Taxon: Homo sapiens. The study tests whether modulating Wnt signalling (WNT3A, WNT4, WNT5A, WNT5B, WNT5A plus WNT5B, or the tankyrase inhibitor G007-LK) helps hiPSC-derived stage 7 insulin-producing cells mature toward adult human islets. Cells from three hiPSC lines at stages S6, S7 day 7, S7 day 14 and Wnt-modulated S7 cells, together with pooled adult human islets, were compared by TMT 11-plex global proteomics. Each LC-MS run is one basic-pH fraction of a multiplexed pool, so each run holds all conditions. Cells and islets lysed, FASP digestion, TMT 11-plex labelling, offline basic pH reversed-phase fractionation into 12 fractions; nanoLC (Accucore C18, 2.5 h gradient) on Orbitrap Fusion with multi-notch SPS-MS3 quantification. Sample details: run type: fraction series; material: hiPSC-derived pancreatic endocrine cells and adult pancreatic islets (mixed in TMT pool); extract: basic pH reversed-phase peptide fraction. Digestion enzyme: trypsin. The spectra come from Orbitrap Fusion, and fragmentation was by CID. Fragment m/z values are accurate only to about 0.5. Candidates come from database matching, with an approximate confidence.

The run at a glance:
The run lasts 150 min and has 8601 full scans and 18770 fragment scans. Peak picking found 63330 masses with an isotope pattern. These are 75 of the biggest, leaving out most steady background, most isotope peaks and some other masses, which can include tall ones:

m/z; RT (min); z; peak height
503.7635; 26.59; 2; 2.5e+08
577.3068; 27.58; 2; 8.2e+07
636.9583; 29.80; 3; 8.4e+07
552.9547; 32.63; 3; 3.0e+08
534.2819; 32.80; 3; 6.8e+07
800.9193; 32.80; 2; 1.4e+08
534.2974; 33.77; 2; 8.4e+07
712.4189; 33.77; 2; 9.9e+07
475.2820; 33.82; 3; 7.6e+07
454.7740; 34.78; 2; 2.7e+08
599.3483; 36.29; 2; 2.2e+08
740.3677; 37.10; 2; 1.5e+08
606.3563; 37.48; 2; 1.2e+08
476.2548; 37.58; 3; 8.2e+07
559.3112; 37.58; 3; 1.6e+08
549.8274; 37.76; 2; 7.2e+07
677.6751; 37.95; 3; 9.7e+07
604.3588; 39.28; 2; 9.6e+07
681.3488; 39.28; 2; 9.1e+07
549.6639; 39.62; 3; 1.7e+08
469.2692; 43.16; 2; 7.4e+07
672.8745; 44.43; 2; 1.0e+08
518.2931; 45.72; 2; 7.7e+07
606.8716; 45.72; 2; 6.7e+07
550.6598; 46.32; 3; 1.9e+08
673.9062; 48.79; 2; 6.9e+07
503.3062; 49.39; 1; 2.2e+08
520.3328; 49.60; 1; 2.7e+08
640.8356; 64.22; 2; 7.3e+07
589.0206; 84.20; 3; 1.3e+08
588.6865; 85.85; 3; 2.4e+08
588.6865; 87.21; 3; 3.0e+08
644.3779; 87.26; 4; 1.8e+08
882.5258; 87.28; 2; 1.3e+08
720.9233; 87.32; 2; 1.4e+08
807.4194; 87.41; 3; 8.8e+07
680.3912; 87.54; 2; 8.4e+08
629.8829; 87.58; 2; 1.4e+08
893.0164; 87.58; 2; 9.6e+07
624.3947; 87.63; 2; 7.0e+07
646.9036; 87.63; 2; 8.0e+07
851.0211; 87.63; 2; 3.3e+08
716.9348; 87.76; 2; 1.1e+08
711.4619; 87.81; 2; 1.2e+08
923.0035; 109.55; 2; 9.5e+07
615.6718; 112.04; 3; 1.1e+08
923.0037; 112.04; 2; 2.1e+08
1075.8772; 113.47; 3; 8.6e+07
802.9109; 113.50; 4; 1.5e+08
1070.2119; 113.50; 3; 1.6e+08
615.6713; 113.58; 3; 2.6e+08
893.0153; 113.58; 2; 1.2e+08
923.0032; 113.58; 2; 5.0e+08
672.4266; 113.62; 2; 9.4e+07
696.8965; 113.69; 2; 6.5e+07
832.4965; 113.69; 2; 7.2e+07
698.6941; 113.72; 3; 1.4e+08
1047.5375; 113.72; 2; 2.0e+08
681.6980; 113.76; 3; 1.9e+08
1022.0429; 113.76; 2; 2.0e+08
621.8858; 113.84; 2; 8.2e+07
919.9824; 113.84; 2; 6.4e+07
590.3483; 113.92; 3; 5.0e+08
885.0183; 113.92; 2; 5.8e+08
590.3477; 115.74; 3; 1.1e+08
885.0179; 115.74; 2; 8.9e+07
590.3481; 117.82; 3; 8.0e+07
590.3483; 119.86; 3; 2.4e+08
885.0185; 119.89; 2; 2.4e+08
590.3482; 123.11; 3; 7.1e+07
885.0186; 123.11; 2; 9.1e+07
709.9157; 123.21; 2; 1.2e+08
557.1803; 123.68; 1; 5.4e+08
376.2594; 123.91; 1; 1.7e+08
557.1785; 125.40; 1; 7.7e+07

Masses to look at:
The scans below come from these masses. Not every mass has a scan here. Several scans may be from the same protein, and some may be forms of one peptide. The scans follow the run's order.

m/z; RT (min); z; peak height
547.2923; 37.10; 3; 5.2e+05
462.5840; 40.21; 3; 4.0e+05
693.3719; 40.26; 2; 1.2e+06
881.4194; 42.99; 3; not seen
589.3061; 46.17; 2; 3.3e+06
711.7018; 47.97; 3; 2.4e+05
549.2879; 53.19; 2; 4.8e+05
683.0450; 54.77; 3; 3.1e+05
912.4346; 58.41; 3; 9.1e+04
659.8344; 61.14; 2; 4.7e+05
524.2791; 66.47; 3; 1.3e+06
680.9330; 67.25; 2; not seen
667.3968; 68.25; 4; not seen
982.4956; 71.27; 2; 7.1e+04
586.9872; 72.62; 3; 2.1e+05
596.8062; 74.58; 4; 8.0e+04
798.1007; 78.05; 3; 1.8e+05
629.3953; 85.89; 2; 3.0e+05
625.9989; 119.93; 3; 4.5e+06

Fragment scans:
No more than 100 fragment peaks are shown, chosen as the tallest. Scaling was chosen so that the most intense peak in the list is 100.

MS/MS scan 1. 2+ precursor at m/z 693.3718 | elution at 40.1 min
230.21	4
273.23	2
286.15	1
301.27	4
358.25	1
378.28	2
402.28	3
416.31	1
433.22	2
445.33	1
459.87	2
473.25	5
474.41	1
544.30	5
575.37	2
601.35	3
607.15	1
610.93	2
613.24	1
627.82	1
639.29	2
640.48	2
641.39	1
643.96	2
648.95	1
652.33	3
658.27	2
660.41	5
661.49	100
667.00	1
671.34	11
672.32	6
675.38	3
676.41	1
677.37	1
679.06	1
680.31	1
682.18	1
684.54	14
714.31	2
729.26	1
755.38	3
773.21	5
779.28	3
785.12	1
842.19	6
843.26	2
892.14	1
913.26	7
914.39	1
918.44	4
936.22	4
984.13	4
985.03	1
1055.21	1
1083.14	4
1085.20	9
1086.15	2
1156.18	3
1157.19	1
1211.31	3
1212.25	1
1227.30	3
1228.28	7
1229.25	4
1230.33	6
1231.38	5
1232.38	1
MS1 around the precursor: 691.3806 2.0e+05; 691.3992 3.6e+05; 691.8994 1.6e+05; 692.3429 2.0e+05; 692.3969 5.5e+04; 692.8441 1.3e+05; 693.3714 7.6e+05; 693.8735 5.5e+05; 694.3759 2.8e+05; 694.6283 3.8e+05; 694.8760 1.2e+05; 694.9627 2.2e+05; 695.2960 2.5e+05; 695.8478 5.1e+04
Potential peptides:
1. (tmt)-ATAAGATYFQR	almost certain, 99%
From: Transmembrane protein 254 (TMEM254, Q8TBM7)
Ions assigned:
- b2, 402.28
- b3, 473.25
- b3 13C, 474.41
- b4, 544.30
- b5, 601.35
- b7-H2O, 755.38
- b7, 773.21
- y7, 842.19
- y7 13C, 843.26
- y8, 913.26
- y8 13C, 914.39
- b8-H2O, 918.44
- b8, 936.22
- y9, 984.13
- y9 13C, 985.03
- y10, 1085.20
- y10 13C, 1086.15
- b10, 1211.31
- b10 13C, 1212.25

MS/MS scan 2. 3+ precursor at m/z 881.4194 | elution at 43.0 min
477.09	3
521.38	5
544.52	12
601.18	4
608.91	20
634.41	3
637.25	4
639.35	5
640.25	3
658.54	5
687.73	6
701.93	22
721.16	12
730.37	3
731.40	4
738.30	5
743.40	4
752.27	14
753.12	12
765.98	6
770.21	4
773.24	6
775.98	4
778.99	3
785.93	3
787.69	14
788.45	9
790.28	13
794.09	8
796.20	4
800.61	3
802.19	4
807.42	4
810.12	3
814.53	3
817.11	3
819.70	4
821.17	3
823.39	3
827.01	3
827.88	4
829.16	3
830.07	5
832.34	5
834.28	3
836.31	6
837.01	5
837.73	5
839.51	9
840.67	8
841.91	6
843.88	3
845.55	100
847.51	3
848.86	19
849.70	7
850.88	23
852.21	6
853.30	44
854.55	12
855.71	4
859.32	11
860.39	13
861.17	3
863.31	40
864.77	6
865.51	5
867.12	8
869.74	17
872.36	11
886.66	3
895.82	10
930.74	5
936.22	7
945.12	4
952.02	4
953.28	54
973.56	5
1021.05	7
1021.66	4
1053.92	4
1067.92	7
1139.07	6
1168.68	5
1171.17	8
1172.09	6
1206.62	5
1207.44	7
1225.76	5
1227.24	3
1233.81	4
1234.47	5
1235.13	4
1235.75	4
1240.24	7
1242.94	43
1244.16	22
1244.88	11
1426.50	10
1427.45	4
Potential peptides:
1. (tmt)-AGNEK(tmt)EEGETADTVGC(cam)C(cam)SLR(cit)	less likely, 30%
From: DNA topoisomerase 1 (TOP1, P11387), if the peptide is right
Ions assigned:
- b6²⁺, 544.52
- b4, 601.18
- b7²⁺, 608.91
- b9²⁺, 701.93
- b10²⁺, 752.27
- b11²⁺, 787.69
- b12²⁺, 845.55
- y7, 852.21
- b13²⁺, 895.82
- y8, 953.28
- y13, 1426.50
- y13 13C, 1427.45

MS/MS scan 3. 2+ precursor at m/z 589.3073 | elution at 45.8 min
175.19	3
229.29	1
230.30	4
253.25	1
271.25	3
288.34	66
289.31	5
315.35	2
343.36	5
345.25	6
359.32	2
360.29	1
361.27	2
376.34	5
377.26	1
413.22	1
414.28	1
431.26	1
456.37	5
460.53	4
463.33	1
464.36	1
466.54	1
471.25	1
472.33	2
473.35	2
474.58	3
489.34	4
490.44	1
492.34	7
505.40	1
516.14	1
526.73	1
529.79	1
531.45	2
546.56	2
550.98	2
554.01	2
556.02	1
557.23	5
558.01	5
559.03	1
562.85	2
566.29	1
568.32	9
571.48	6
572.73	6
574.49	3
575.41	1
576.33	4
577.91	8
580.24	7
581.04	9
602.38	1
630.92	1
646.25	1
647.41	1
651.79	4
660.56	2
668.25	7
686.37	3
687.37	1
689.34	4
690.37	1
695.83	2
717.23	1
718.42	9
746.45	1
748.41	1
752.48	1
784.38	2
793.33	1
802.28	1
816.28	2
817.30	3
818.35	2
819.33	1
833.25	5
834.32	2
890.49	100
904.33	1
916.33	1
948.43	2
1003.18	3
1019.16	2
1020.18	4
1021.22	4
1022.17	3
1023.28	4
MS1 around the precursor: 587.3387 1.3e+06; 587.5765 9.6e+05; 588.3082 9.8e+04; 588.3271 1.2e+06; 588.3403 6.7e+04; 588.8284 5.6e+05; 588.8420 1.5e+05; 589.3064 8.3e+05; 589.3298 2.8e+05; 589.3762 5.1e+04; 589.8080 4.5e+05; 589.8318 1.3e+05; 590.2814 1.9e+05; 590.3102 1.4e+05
Potential peptides:
1. (tmt)-DFPEGDIR	more likely than not, 80%
From: Lipid droplet-associated hydrolase (LDAH, Q9H6V9), if the peptide is right
Ions assigned:
- y1, 175.19
- y2-NH3, 271.25
- y2, 288.34
- b1, 345.25
- b2, 492.34
- y6, 686.37
- y6 13C, 687.37
- b4, 718.42
- b6, 890.49

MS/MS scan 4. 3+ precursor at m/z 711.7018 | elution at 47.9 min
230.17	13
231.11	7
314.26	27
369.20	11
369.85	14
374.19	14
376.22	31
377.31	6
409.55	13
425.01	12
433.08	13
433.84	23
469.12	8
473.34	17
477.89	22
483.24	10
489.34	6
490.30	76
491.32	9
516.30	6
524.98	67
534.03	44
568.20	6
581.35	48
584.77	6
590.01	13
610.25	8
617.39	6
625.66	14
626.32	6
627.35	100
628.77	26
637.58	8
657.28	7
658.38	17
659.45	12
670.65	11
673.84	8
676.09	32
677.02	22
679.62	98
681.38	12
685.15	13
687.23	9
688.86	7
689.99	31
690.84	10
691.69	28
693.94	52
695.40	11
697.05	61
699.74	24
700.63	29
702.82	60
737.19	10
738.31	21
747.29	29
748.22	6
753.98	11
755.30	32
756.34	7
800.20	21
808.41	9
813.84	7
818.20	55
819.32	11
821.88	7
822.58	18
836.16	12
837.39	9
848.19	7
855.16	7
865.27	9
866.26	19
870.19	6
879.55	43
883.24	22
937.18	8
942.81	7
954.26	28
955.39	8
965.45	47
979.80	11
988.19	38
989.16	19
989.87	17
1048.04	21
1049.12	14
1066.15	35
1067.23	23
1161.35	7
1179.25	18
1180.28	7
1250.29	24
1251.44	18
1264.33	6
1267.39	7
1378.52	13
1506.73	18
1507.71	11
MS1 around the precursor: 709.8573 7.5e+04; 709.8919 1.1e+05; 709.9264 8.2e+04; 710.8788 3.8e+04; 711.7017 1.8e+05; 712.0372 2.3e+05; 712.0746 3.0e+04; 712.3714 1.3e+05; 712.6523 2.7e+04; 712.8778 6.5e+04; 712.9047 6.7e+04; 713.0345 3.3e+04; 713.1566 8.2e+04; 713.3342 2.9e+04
Potential peptides:
1. (tmt)-C(cam)NNEAFTLAQQHNK(tmt)	almost certain, 99%
From: WD repeat-containing protein 19 (WDR19, Q8NEZ3)
Ions assigned:
- y3²⁺, 314.26
- y1, 376.22
- y1 13C, 377.31
- y6²⁺, 477.89
- y2, 490.30
- y2 13C, 491.32
- b7-H2O²⁺, 524.98
- b7²⁺ or y7²⁺, 534.03
- b8-H2O²⁺, 581.35
- y8²⁺, 584.77
- y3-NH3, 610.25
- b9²⁺, 625.66
- y3, 627.35
- y9²⁺, 658.38
- b10²⁺, 689.99
- y10²⁺, 693.94
- y4-NH3, 738.31
- b4, 747.29
- b4 13C, 748.22
- b11²⁺, 753.98
- y4, 755.30
- y4 13C, 756.34
- b5-H2O, 800.20
- b5, 818.20
- b5 13C, 819.32
- b12²⁺, 822.58
- b13²⁺, 879.55
- y5, 883.24
- y6, 954.26
- y6 13C, 955.39
- b6, 965.45
- b7, 1066.15
- b7 13C, 1067.23
- b10, 1378.52
- b11, 1506.73
- b11 13C, 1507.71

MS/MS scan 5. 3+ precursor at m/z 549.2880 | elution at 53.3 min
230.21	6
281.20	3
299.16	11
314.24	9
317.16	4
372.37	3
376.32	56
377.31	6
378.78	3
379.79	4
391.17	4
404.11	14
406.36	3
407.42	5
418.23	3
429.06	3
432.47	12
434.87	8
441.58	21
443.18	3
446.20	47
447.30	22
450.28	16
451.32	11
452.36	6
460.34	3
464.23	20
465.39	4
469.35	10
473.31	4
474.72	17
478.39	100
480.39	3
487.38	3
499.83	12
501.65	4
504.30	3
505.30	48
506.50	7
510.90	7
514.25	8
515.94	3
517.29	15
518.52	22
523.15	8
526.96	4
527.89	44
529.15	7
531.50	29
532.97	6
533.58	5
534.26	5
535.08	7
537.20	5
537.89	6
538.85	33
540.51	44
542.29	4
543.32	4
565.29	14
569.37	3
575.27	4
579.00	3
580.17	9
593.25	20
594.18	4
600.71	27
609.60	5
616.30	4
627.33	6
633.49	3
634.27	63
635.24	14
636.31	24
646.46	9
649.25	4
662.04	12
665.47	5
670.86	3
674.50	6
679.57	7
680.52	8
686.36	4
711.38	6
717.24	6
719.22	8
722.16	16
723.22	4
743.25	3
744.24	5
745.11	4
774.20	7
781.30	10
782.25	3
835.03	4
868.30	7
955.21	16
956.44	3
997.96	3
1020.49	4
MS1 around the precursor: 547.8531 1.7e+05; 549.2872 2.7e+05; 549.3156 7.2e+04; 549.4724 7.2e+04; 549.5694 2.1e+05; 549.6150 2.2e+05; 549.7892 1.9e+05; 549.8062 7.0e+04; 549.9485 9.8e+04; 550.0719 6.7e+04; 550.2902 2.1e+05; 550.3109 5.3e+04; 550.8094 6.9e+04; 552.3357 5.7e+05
Potential peptides: no reliable match

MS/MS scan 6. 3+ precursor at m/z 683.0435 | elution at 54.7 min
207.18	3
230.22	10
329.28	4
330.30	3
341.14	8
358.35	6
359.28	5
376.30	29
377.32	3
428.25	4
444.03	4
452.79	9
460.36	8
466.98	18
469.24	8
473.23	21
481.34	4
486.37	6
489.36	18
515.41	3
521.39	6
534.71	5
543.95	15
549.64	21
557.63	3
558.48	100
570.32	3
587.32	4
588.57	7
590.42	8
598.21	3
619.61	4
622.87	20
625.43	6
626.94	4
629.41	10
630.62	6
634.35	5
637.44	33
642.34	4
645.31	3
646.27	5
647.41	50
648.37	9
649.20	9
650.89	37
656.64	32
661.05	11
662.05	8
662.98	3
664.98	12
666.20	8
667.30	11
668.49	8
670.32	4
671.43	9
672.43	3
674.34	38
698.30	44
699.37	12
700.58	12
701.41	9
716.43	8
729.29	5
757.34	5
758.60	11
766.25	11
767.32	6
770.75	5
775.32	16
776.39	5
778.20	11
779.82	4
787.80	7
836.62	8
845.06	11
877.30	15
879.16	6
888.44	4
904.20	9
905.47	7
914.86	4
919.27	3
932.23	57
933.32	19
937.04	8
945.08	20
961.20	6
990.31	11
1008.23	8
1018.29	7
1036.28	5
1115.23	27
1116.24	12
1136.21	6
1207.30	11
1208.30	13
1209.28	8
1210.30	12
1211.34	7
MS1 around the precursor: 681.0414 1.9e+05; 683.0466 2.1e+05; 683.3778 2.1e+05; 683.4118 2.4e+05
Potential peptides:
1. (tmt)-ENPQPHPGWQGTLK(tmt)	almost certain, 99%
From: Bile salt-activated lipase (CEL, P19835)
Ions assigned:
- y1, 376.30
- y1 13C, 377.32
- b6²⁺, 466.98
- b2, 473.23
- y2, 489.36
- b7²⁺, 515.41
- b8²⁺, 543.95
- y8²⁺, 558.48
- b3, 570.32
- y3, 590.42
- y9²⁺, 626.94
- y4-H2O, 629.41
- y4, 647.41
- y4 13C, 648.37
- b4, 698.30
- b4 13C, 699.37
- b11²⁺, 729.29
- y5, 775.32
- y5 13C, 776.39
- b13²⁺, 836.62
- y13²⁺, 845.06
- b6, 932.23
- b6 13C, 933.32

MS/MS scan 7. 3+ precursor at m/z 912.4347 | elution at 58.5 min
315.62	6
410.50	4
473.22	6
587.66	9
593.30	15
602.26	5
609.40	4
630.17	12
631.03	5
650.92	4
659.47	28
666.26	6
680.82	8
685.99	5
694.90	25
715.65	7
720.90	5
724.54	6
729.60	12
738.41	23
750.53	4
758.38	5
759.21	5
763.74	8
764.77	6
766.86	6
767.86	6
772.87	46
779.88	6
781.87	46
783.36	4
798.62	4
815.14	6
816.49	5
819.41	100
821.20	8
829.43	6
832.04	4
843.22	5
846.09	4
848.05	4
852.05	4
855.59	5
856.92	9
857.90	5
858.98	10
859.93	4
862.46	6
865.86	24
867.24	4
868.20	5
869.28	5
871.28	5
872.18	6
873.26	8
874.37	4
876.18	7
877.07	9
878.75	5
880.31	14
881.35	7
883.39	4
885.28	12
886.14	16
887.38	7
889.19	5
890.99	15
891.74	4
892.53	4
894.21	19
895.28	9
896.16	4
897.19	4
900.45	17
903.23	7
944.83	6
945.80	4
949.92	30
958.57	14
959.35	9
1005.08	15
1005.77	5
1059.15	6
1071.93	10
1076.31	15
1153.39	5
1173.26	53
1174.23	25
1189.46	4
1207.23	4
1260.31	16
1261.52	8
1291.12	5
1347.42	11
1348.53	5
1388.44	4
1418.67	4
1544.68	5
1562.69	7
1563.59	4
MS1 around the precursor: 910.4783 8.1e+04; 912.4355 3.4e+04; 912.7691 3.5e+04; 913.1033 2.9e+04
Potential peptides:
1. (tmt)-ERDWENGSNASSPASVPEYTGPR	almost certain, 99%
From: Calmodulin-regulated spectrin-associated protein 3 (CAMSAP3, Q9P1Y5)
Ions assigned:
- y11²⁺, 587.66
- y5, 593.30
- b3, 630.17
- b3 13C, 631.03
- b9²⁺, 659.47
- b10²⁺, 694.90
- b11-NH3²⁺ or b11-H2O²⁺, 729.60
- b11²⁺, 738.41
- y15²⁺, 766.86
- b12-H2O²⁺, 772.87
- b12²⁺, 781.87
- y7, 819.41
- b14-H2O²⁺, 856.92
- b14²⁺, 865.86
- b15-H2O²⁺ or y8-H2O, 900.45
- b16-H2O²⁺, 949.92
- b16²⁺, 958.57
- y9, 1005.08
- b18²⁺, 1071.93
- y10, 1076.31
- b19²⁺, 1153.39
- y11, 1173.26
- y11 13C, 1174.23
- y12, 1260.31
- y13, 1347.42
- y13 13C, 1348.53
- b10, 1388.44
- b12, 1562.69
- b12 13C, 1563.59

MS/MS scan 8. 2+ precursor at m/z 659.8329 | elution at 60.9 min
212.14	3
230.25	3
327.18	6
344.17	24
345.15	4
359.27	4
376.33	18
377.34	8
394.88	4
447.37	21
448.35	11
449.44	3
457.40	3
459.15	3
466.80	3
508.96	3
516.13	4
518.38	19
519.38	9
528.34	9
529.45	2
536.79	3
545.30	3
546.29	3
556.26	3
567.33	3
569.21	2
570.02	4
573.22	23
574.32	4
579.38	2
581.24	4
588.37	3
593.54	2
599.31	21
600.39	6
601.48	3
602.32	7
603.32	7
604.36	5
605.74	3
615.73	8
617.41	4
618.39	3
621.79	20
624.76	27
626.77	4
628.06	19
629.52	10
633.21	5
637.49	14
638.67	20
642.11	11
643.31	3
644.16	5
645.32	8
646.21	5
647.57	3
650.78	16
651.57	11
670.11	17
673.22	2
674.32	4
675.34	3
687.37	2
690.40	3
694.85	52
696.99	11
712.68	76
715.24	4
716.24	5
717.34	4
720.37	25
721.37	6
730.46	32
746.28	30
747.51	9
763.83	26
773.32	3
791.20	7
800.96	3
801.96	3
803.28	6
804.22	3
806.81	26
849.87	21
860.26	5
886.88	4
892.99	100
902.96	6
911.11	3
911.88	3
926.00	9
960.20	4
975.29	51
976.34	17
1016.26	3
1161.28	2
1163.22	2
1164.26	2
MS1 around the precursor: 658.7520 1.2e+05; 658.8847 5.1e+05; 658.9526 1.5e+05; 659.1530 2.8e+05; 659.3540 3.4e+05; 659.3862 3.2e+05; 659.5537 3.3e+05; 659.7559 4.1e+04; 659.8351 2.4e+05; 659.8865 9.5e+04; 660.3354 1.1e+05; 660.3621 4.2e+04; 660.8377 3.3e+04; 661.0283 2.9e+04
Potential peptides:
1. (tmt)-NIAAFGGDPNN	almost certain, 99%
From: Bile salt-activated lipase (CEL, P19835)
Ions assigned:
- b1 or y3, 344.17
- y4, 459.15
- y5, 516.13
- b3, 528.34
- b3 13C, 529.45
- y6, 573.22
- y6 13C, 574.32
- b4-H2O, 581.24
- b4, 599.31
- b4 13C, 600.39
- p-H2O²⁺, 650.78
- y7, 720.37
- y7 13C, 721.37
- b5, 746.28
- y8-H2O, 773.32
- y8, 791.20
- b6, 803.28
- b6 13C, 804.22
- y10, 975.29
- y10 13C, 976.34

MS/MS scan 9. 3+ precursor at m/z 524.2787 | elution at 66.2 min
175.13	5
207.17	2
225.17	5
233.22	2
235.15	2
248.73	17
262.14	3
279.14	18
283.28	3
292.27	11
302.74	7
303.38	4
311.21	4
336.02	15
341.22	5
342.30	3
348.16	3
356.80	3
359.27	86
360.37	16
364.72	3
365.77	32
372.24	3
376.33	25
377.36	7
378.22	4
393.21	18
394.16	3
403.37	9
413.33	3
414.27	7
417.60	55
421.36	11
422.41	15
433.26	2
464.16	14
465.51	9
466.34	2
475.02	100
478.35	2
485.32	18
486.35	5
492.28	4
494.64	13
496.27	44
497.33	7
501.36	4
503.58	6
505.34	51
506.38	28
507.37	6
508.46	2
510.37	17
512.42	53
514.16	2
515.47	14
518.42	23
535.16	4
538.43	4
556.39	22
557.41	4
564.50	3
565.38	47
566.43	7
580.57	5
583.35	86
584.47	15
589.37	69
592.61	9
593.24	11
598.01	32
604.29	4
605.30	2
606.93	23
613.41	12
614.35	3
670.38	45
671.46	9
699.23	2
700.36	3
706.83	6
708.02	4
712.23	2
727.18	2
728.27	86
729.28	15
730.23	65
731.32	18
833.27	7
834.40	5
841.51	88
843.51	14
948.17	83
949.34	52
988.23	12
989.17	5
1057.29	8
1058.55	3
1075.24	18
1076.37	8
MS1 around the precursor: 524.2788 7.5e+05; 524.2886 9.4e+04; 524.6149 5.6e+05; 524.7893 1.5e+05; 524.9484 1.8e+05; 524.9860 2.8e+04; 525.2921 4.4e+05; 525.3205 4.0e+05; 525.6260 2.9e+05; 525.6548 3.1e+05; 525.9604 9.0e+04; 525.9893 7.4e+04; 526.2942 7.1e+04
Potential peptides:
1. (tmt)-TYAYLFSHPSR	almost certain, 98%
From: Bile salt-activated lipase (CEL, P19835)
Ions assigned:
- y1, 175.13
- y4²⁺, 248.73
- y2, 262.14
- y5²⁺, 292.27
- y3-H2O, 341.22
- y3, 359.27
- y3 13C, 360.37
- y6²⁺, 365.77
- b5²⁺, 421.36
- y7²⁺, 422.41
- y4, 496.27
- y4 13C, 497.33
- p-H2O³⁺, 518.42
- b3, 565.38
- b3 13C, 566.43
- y5, 583.35
- y5 13C, 584.47
- b8-H2O²⁺, 598.01
- b8²⁺, 606.93
- b4, 728.27
- b4 13C, 729.28
- b5, 841.51
- y7, 843.51

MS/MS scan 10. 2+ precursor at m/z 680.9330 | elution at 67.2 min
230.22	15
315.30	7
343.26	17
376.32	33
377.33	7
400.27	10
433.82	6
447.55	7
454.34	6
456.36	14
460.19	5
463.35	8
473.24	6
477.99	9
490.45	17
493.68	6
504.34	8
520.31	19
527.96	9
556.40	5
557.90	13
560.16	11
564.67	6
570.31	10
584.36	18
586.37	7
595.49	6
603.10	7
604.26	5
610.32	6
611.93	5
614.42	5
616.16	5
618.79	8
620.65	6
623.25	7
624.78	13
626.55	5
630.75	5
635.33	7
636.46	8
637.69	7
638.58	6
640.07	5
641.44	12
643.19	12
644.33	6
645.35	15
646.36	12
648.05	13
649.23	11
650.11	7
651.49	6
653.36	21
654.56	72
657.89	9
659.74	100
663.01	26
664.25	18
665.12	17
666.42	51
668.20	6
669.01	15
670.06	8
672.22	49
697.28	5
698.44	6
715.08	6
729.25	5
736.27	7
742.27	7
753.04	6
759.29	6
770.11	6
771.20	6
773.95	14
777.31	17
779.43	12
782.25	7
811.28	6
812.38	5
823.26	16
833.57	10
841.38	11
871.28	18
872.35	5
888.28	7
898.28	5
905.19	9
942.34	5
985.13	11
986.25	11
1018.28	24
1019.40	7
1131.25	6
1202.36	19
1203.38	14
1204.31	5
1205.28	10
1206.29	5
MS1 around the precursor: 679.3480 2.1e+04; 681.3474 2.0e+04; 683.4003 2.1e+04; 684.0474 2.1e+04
Potential peptides:
1. (tmt)-ILQTGVGSK(tmt)	almost certain, 98%
From: Receptor-type tyrosine-protein phosphatase N2 (PTPRN2, Q92932)
Ions assigned:
- a1, 315.30
- b1, 343.26
- y1, 376.32
- y1 13C, 377.33
- b2, 456.36
- y2, 463.35
- y3, 520.31
- a3, 556.40
- b3, 584.36
- p-H2O²⁺, 672.22
- y6, 777.31
- b6, 841.38

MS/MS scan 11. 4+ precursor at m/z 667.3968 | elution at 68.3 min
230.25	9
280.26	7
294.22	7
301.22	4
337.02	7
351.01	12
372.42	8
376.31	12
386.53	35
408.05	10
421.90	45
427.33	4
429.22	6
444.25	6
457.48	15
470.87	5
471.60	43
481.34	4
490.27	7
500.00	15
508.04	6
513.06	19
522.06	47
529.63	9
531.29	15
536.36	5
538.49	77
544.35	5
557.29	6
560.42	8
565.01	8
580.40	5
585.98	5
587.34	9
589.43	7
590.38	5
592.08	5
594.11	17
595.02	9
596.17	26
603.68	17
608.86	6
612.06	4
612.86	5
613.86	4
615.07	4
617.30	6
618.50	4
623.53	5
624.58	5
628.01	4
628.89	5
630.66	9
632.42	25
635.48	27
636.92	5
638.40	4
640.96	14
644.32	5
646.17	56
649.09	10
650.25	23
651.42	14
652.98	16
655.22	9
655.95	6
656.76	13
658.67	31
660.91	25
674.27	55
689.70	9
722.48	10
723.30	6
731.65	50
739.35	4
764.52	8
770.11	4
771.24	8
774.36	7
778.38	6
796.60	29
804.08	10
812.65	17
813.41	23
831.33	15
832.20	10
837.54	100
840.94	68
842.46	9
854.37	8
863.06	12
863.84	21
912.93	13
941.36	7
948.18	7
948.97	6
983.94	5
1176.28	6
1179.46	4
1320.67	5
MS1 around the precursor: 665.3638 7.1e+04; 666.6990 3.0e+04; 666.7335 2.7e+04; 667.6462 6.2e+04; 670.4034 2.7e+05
Potential peptides:
1. (tmt)-K(tmt)LAAVTYN(deam)GVDNNK(tmt)NK(tmt)	highly likely, 95%
From: Septin-7 (SEPTIN7, Q16181)
Ions assigned:
- b2²⁺, 351.01
- y1, 376.31
- b3²⁺, 386.53
- b4²⁺, 421.90
- b5²⁺, 471.60
- y2, 490.27
- b6²⁺, 522.06
- y5²⁺, 538.49
- b1, 587.34
- y6²⁺, 596.17
- b7²⁺, 603.68
- b8²⁺, 660.91
- y8²⁺, 674.27
- b9²⁺, 689.70
- y9-H2O²⁺, 722.48
- y9²⁺, 731.65
- b11²⁺, 796.60
- y10-H2O²⁺, 804.08
- y10²⁺, 813.41
- b4, 842.46
- y11²⁺, 863.84
- y12²⁺, 912.93
- y14²⁺, 983.94
- b8, 1320.67

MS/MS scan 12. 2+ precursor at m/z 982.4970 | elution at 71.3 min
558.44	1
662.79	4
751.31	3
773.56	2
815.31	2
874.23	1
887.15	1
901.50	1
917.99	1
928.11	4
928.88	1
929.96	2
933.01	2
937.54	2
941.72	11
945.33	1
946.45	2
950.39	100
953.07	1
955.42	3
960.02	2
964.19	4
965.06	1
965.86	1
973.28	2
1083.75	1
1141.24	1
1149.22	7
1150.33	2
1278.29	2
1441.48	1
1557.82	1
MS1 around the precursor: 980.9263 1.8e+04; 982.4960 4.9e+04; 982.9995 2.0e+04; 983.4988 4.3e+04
Potential peptides:
1. (tmt)-LTNSQNFDEYM(ox)K(tmt)	highly likely, 90%
From: Fatty acid-binding protein, brain (FABP7, O15540)
Ions assigned:
- y4, 815.31
- b8, 1149.22
- b8 13C, 1150.33

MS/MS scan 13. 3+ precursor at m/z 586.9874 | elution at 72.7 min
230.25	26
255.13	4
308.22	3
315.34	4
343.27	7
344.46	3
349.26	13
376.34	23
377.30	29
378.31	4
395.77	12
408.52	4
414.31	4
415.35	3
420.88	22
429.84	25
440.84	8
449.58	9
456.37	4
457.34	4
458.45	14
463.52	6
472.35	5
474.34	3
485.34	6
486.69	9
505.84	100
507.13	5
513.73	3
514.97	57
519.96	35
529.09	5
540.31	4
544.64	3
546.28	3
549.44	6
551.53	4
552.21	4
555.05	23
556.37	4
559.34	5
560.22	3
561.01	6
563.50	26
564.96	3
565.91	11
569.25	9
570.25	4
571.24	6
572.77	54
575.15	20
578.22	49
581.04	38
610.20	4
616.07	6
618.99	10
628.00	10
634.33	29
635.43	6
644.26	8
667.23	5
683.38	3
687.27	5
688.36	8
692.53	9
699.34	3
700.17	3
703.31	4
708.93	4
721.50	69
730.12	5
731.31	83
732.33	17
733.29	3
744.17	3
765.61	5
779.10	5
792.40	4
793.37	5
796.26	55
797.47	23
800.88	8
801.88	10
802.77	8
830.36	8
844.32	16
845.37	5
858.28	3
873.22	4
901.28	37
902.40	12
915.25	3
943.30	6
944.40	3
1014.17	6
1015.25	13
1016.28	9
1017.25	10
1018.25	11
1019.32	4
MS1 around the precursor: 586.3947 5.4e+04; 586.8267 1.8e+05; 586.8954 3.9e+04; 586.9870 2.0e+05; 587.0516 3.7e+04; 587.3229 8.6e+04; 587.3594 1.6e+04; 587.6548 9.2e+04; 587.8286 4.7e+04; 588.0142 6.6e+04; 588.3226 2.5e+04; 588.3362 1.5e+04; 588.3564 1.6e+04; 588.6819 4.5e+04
Potential peptides:
1. (tmt)-LLC(cam)DIGHSEEK(tmt)	almost certain, 99%
From: Rapamycin-insensitive companion of mTOR (RICTOR, Q6R327)
Ions assigned:
- b1, 343.27
- y1, 376.34
- y5²⁺, 429.84
- b2, 456.37
- y6²⁺, 458.45
- y7²⁺, 514.97
- b7²⁺, 519.96
- b8²⁺ or y8-H2O²⁺, 563.50
- y8²⁺, 572.77
- p-H2O³⁺, 581.04
- b9-H2O²⁺, 618.99
- b9²⁺, 628.00
- y3, 634.33
- y3 13C, 635.43
- b10²⁺, 692.53
- y10²⁺, 708.93
- y4, 721.50
- b4, 731.31
- b4 13C, 732.33
- b5, 844.32
- b5 13C, 845.37
- y5, 858.28
- b6, 901.28
- b6 13C, 902.40

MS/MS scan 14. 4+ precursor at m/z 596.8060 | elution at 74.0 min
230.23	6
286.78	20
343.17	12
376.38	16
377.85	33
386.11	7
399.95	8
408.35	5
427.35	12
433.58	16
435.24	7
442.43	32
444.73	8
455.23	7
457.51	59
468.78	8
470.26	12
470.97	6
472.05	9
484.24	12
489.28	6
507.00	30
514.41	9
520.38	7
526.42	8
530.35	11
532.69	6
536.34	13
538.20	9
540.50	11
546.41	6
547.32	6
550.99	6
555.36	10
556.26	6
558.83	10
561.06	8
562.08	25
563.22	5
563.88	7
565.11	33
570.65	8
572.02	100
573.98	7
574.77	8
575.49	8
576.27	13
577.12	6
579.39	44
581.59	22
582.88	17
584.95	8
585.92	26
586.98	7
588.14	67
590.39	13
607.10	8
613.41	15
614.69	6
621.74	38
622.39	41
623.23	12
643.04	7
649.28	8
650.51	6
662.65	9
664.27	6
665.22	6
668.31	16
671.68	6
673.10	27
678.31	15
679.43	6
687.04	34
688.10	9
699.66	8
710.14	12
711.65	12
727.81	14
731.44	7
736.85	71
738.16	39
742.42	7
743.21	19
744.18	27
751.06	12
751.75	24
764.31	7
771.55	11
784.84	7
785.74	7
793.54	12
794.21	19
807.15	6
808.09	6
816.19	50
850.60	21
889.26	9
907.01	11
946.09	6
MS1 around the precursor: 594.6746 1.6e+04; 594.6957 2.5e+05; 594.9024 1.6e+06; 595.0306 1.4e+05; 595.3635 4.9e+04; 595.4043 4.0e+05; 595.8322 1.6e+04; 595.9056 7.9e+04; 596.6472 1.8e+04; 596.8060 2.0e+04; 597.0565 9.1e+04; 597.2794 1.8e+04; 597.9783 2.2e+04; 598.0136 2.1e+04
Potential peptides:
1. (tmt)-RGEIIDNDTEEEFYLRR	almost certain, 99%
From: Beta-catenin-like protein 1 (CTNNBL1, Q8WYA6)
Ions assigned:
- b3²⁺, 286.78
- b4²⁺, 343.17
- y5²⁺, 377.85
- y6²⁺, 442.43
- b6²⁺, 457.51
- y7²⁺, 507.00
- b7²⁺, 514.41
- b3-NH3, 555.36
- b8²⁺, 572.02
- y4-NH3, 590.39
- y9²⁺, 621.74
- b10²⁺, 687.04
- y12²⁺, 794.21
- b12²⁺, 816.19
- y13²⁺, 850.60
- y14²⁺, 907.01

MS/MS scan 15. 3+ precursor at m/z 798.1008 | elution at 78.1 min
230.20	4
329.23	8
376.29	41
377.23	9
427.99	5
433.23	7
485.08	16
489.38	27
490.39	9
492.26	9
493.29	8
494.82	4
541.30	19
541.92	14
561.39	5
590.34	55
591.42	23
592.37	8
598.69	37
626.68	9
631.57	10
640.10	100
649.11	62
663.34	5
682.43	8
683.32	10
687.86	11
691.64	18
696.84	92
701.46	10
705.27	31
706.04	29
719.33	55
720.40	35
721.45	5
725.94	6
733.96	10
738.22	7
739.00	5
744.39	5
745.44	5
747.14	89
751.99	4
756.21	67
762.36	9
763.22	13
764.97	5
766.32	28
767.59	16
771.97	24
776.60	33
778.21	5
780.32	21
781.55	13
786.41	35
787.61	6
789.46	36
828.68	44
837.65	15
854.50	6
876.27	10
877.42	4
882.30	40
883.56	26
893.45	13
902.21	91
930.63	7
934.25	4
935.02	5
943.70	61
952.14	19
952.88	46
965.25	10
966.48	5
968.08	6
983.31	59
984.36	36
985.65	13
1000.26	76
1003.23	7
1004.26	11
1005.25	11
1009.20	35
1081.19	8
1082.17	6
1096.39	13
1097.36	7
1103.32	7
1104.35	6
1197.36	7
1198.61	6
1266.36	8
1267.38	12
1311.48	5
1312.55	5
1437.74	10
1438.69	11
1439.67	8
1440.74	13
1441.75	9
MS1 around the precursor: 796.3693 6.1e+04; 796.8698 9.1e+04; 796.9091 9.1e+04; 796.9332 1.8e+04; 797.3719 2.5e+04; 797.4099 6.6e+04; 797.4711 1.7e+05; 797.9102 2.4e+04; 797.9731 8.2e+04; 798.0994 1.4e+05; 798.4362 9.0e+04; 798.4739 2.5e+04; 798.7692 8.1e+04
Potential peptides:
1. (tmt)-HSSGQQNLNTITYETLK(tmt)	almost certain, 99%
From: DNA-directed RNA polymerase III subunit RPC9 (CRCP, O75575)
Ions assigned:
- y1, 376.29
- y1 13C, 377.23
- b7²⁺, 485.08
- y2, 489.38
- y2 13C, 490.39
- y6²⁺, 492.26
- b3 or b8²⁺, 541.30
- y3, 590.34
- y3 13C, 591.42
- b9²⁺, 598.69
- b10²⁺, 649.11
- y4-H2O, 701.46
- b11²⁺, 705.27
- y4, 719.33
- b12²⁺, 756.21
- b13²⁺, 837.65
- b6, 854.50
- y5, 882.30
- b14²⁺, 902.21
- b15²⁺, 952.88
- y6, 983.31
- y6 13C, 984.36
- b16²⁺, 1009.20
- y7, 1096.39
- y7 13C, 1097.36
- y9, 1311.48

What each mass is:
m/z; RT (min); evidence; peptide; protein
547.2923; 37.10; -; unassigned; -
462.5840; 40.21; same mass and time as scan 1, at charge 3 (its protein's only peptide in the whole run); (tmt)-ATAAGATYFQR; TMEM254 (rests on one peptide)
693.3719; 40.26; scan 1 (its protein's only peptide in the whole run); (tmt)-ATAAGATYFQR; TMEM254 (rests on one peptide)
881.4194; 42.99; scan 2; (tmt)-AGNEK(tmt)EEGETADTVGC(cam)C(cam)SLR(cit) (only a guess); TOP1, if the peptide is right
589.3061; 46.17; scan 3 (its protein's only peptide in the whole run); (tmt)-DFPEGDIR (uncertain); LDAH, if the peptide is right (rests on one peptide)
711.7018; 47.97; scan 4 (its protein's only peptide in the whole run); (tmt)-C(cam)NNEAFTLAQQHNK(tmt); WDR19 (rests on one peptide)
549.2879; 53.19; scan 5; unassigned; -
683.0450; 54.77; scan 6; (tmt)-ENPQPHPGWQGTLK(tmt); CEL
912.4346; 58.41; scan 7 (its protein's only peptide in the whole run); (tmt)-ERDWENGSNASSPASVPEYTGPR; CAMSAP3 (rests on one peptide)
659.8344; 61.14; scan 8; (tmt)-NIAAFGGDPNN; CEL
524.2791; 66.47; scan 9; (tmt)-TYAYLFSHPSR; CEL
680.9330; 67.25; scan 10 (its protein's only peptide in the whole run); (tmt)-ILQTGVGSK(tmt); PTPRN2 (rests on one peptide)
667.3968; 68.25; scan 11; (tmt)-K(tmt)LAAVTYN(deam)GVDNNK(tmt)NK(tmt); SEPTIN7
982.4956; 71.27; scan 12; (tmt)-LTNSQNFDEYM(ox)K(tmt); FABP7
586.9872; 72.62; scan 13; (tmt)-LLC(cam)DIGHSEEK(tmt); RICTOR
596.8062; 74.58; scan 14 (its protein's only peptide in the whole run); (tmt)-RGEIIDNDTEEEFYLRR; CTNNBL1 (rests on one peptide)
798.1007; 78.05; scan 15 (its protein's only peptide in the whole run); (tmt)-HSSGQQNLNTITYETLK(tmt); CRCP (rests on one peptide)
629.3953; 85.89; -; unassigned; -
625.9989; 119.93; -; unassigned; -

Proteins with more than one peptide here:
- Scans 6, 8 and 9: 3 peptides of Bile salt-activated lipase (CEL, P19835). These scans cover residues 63-76, 197-207 and 433-443 of its 753 residues.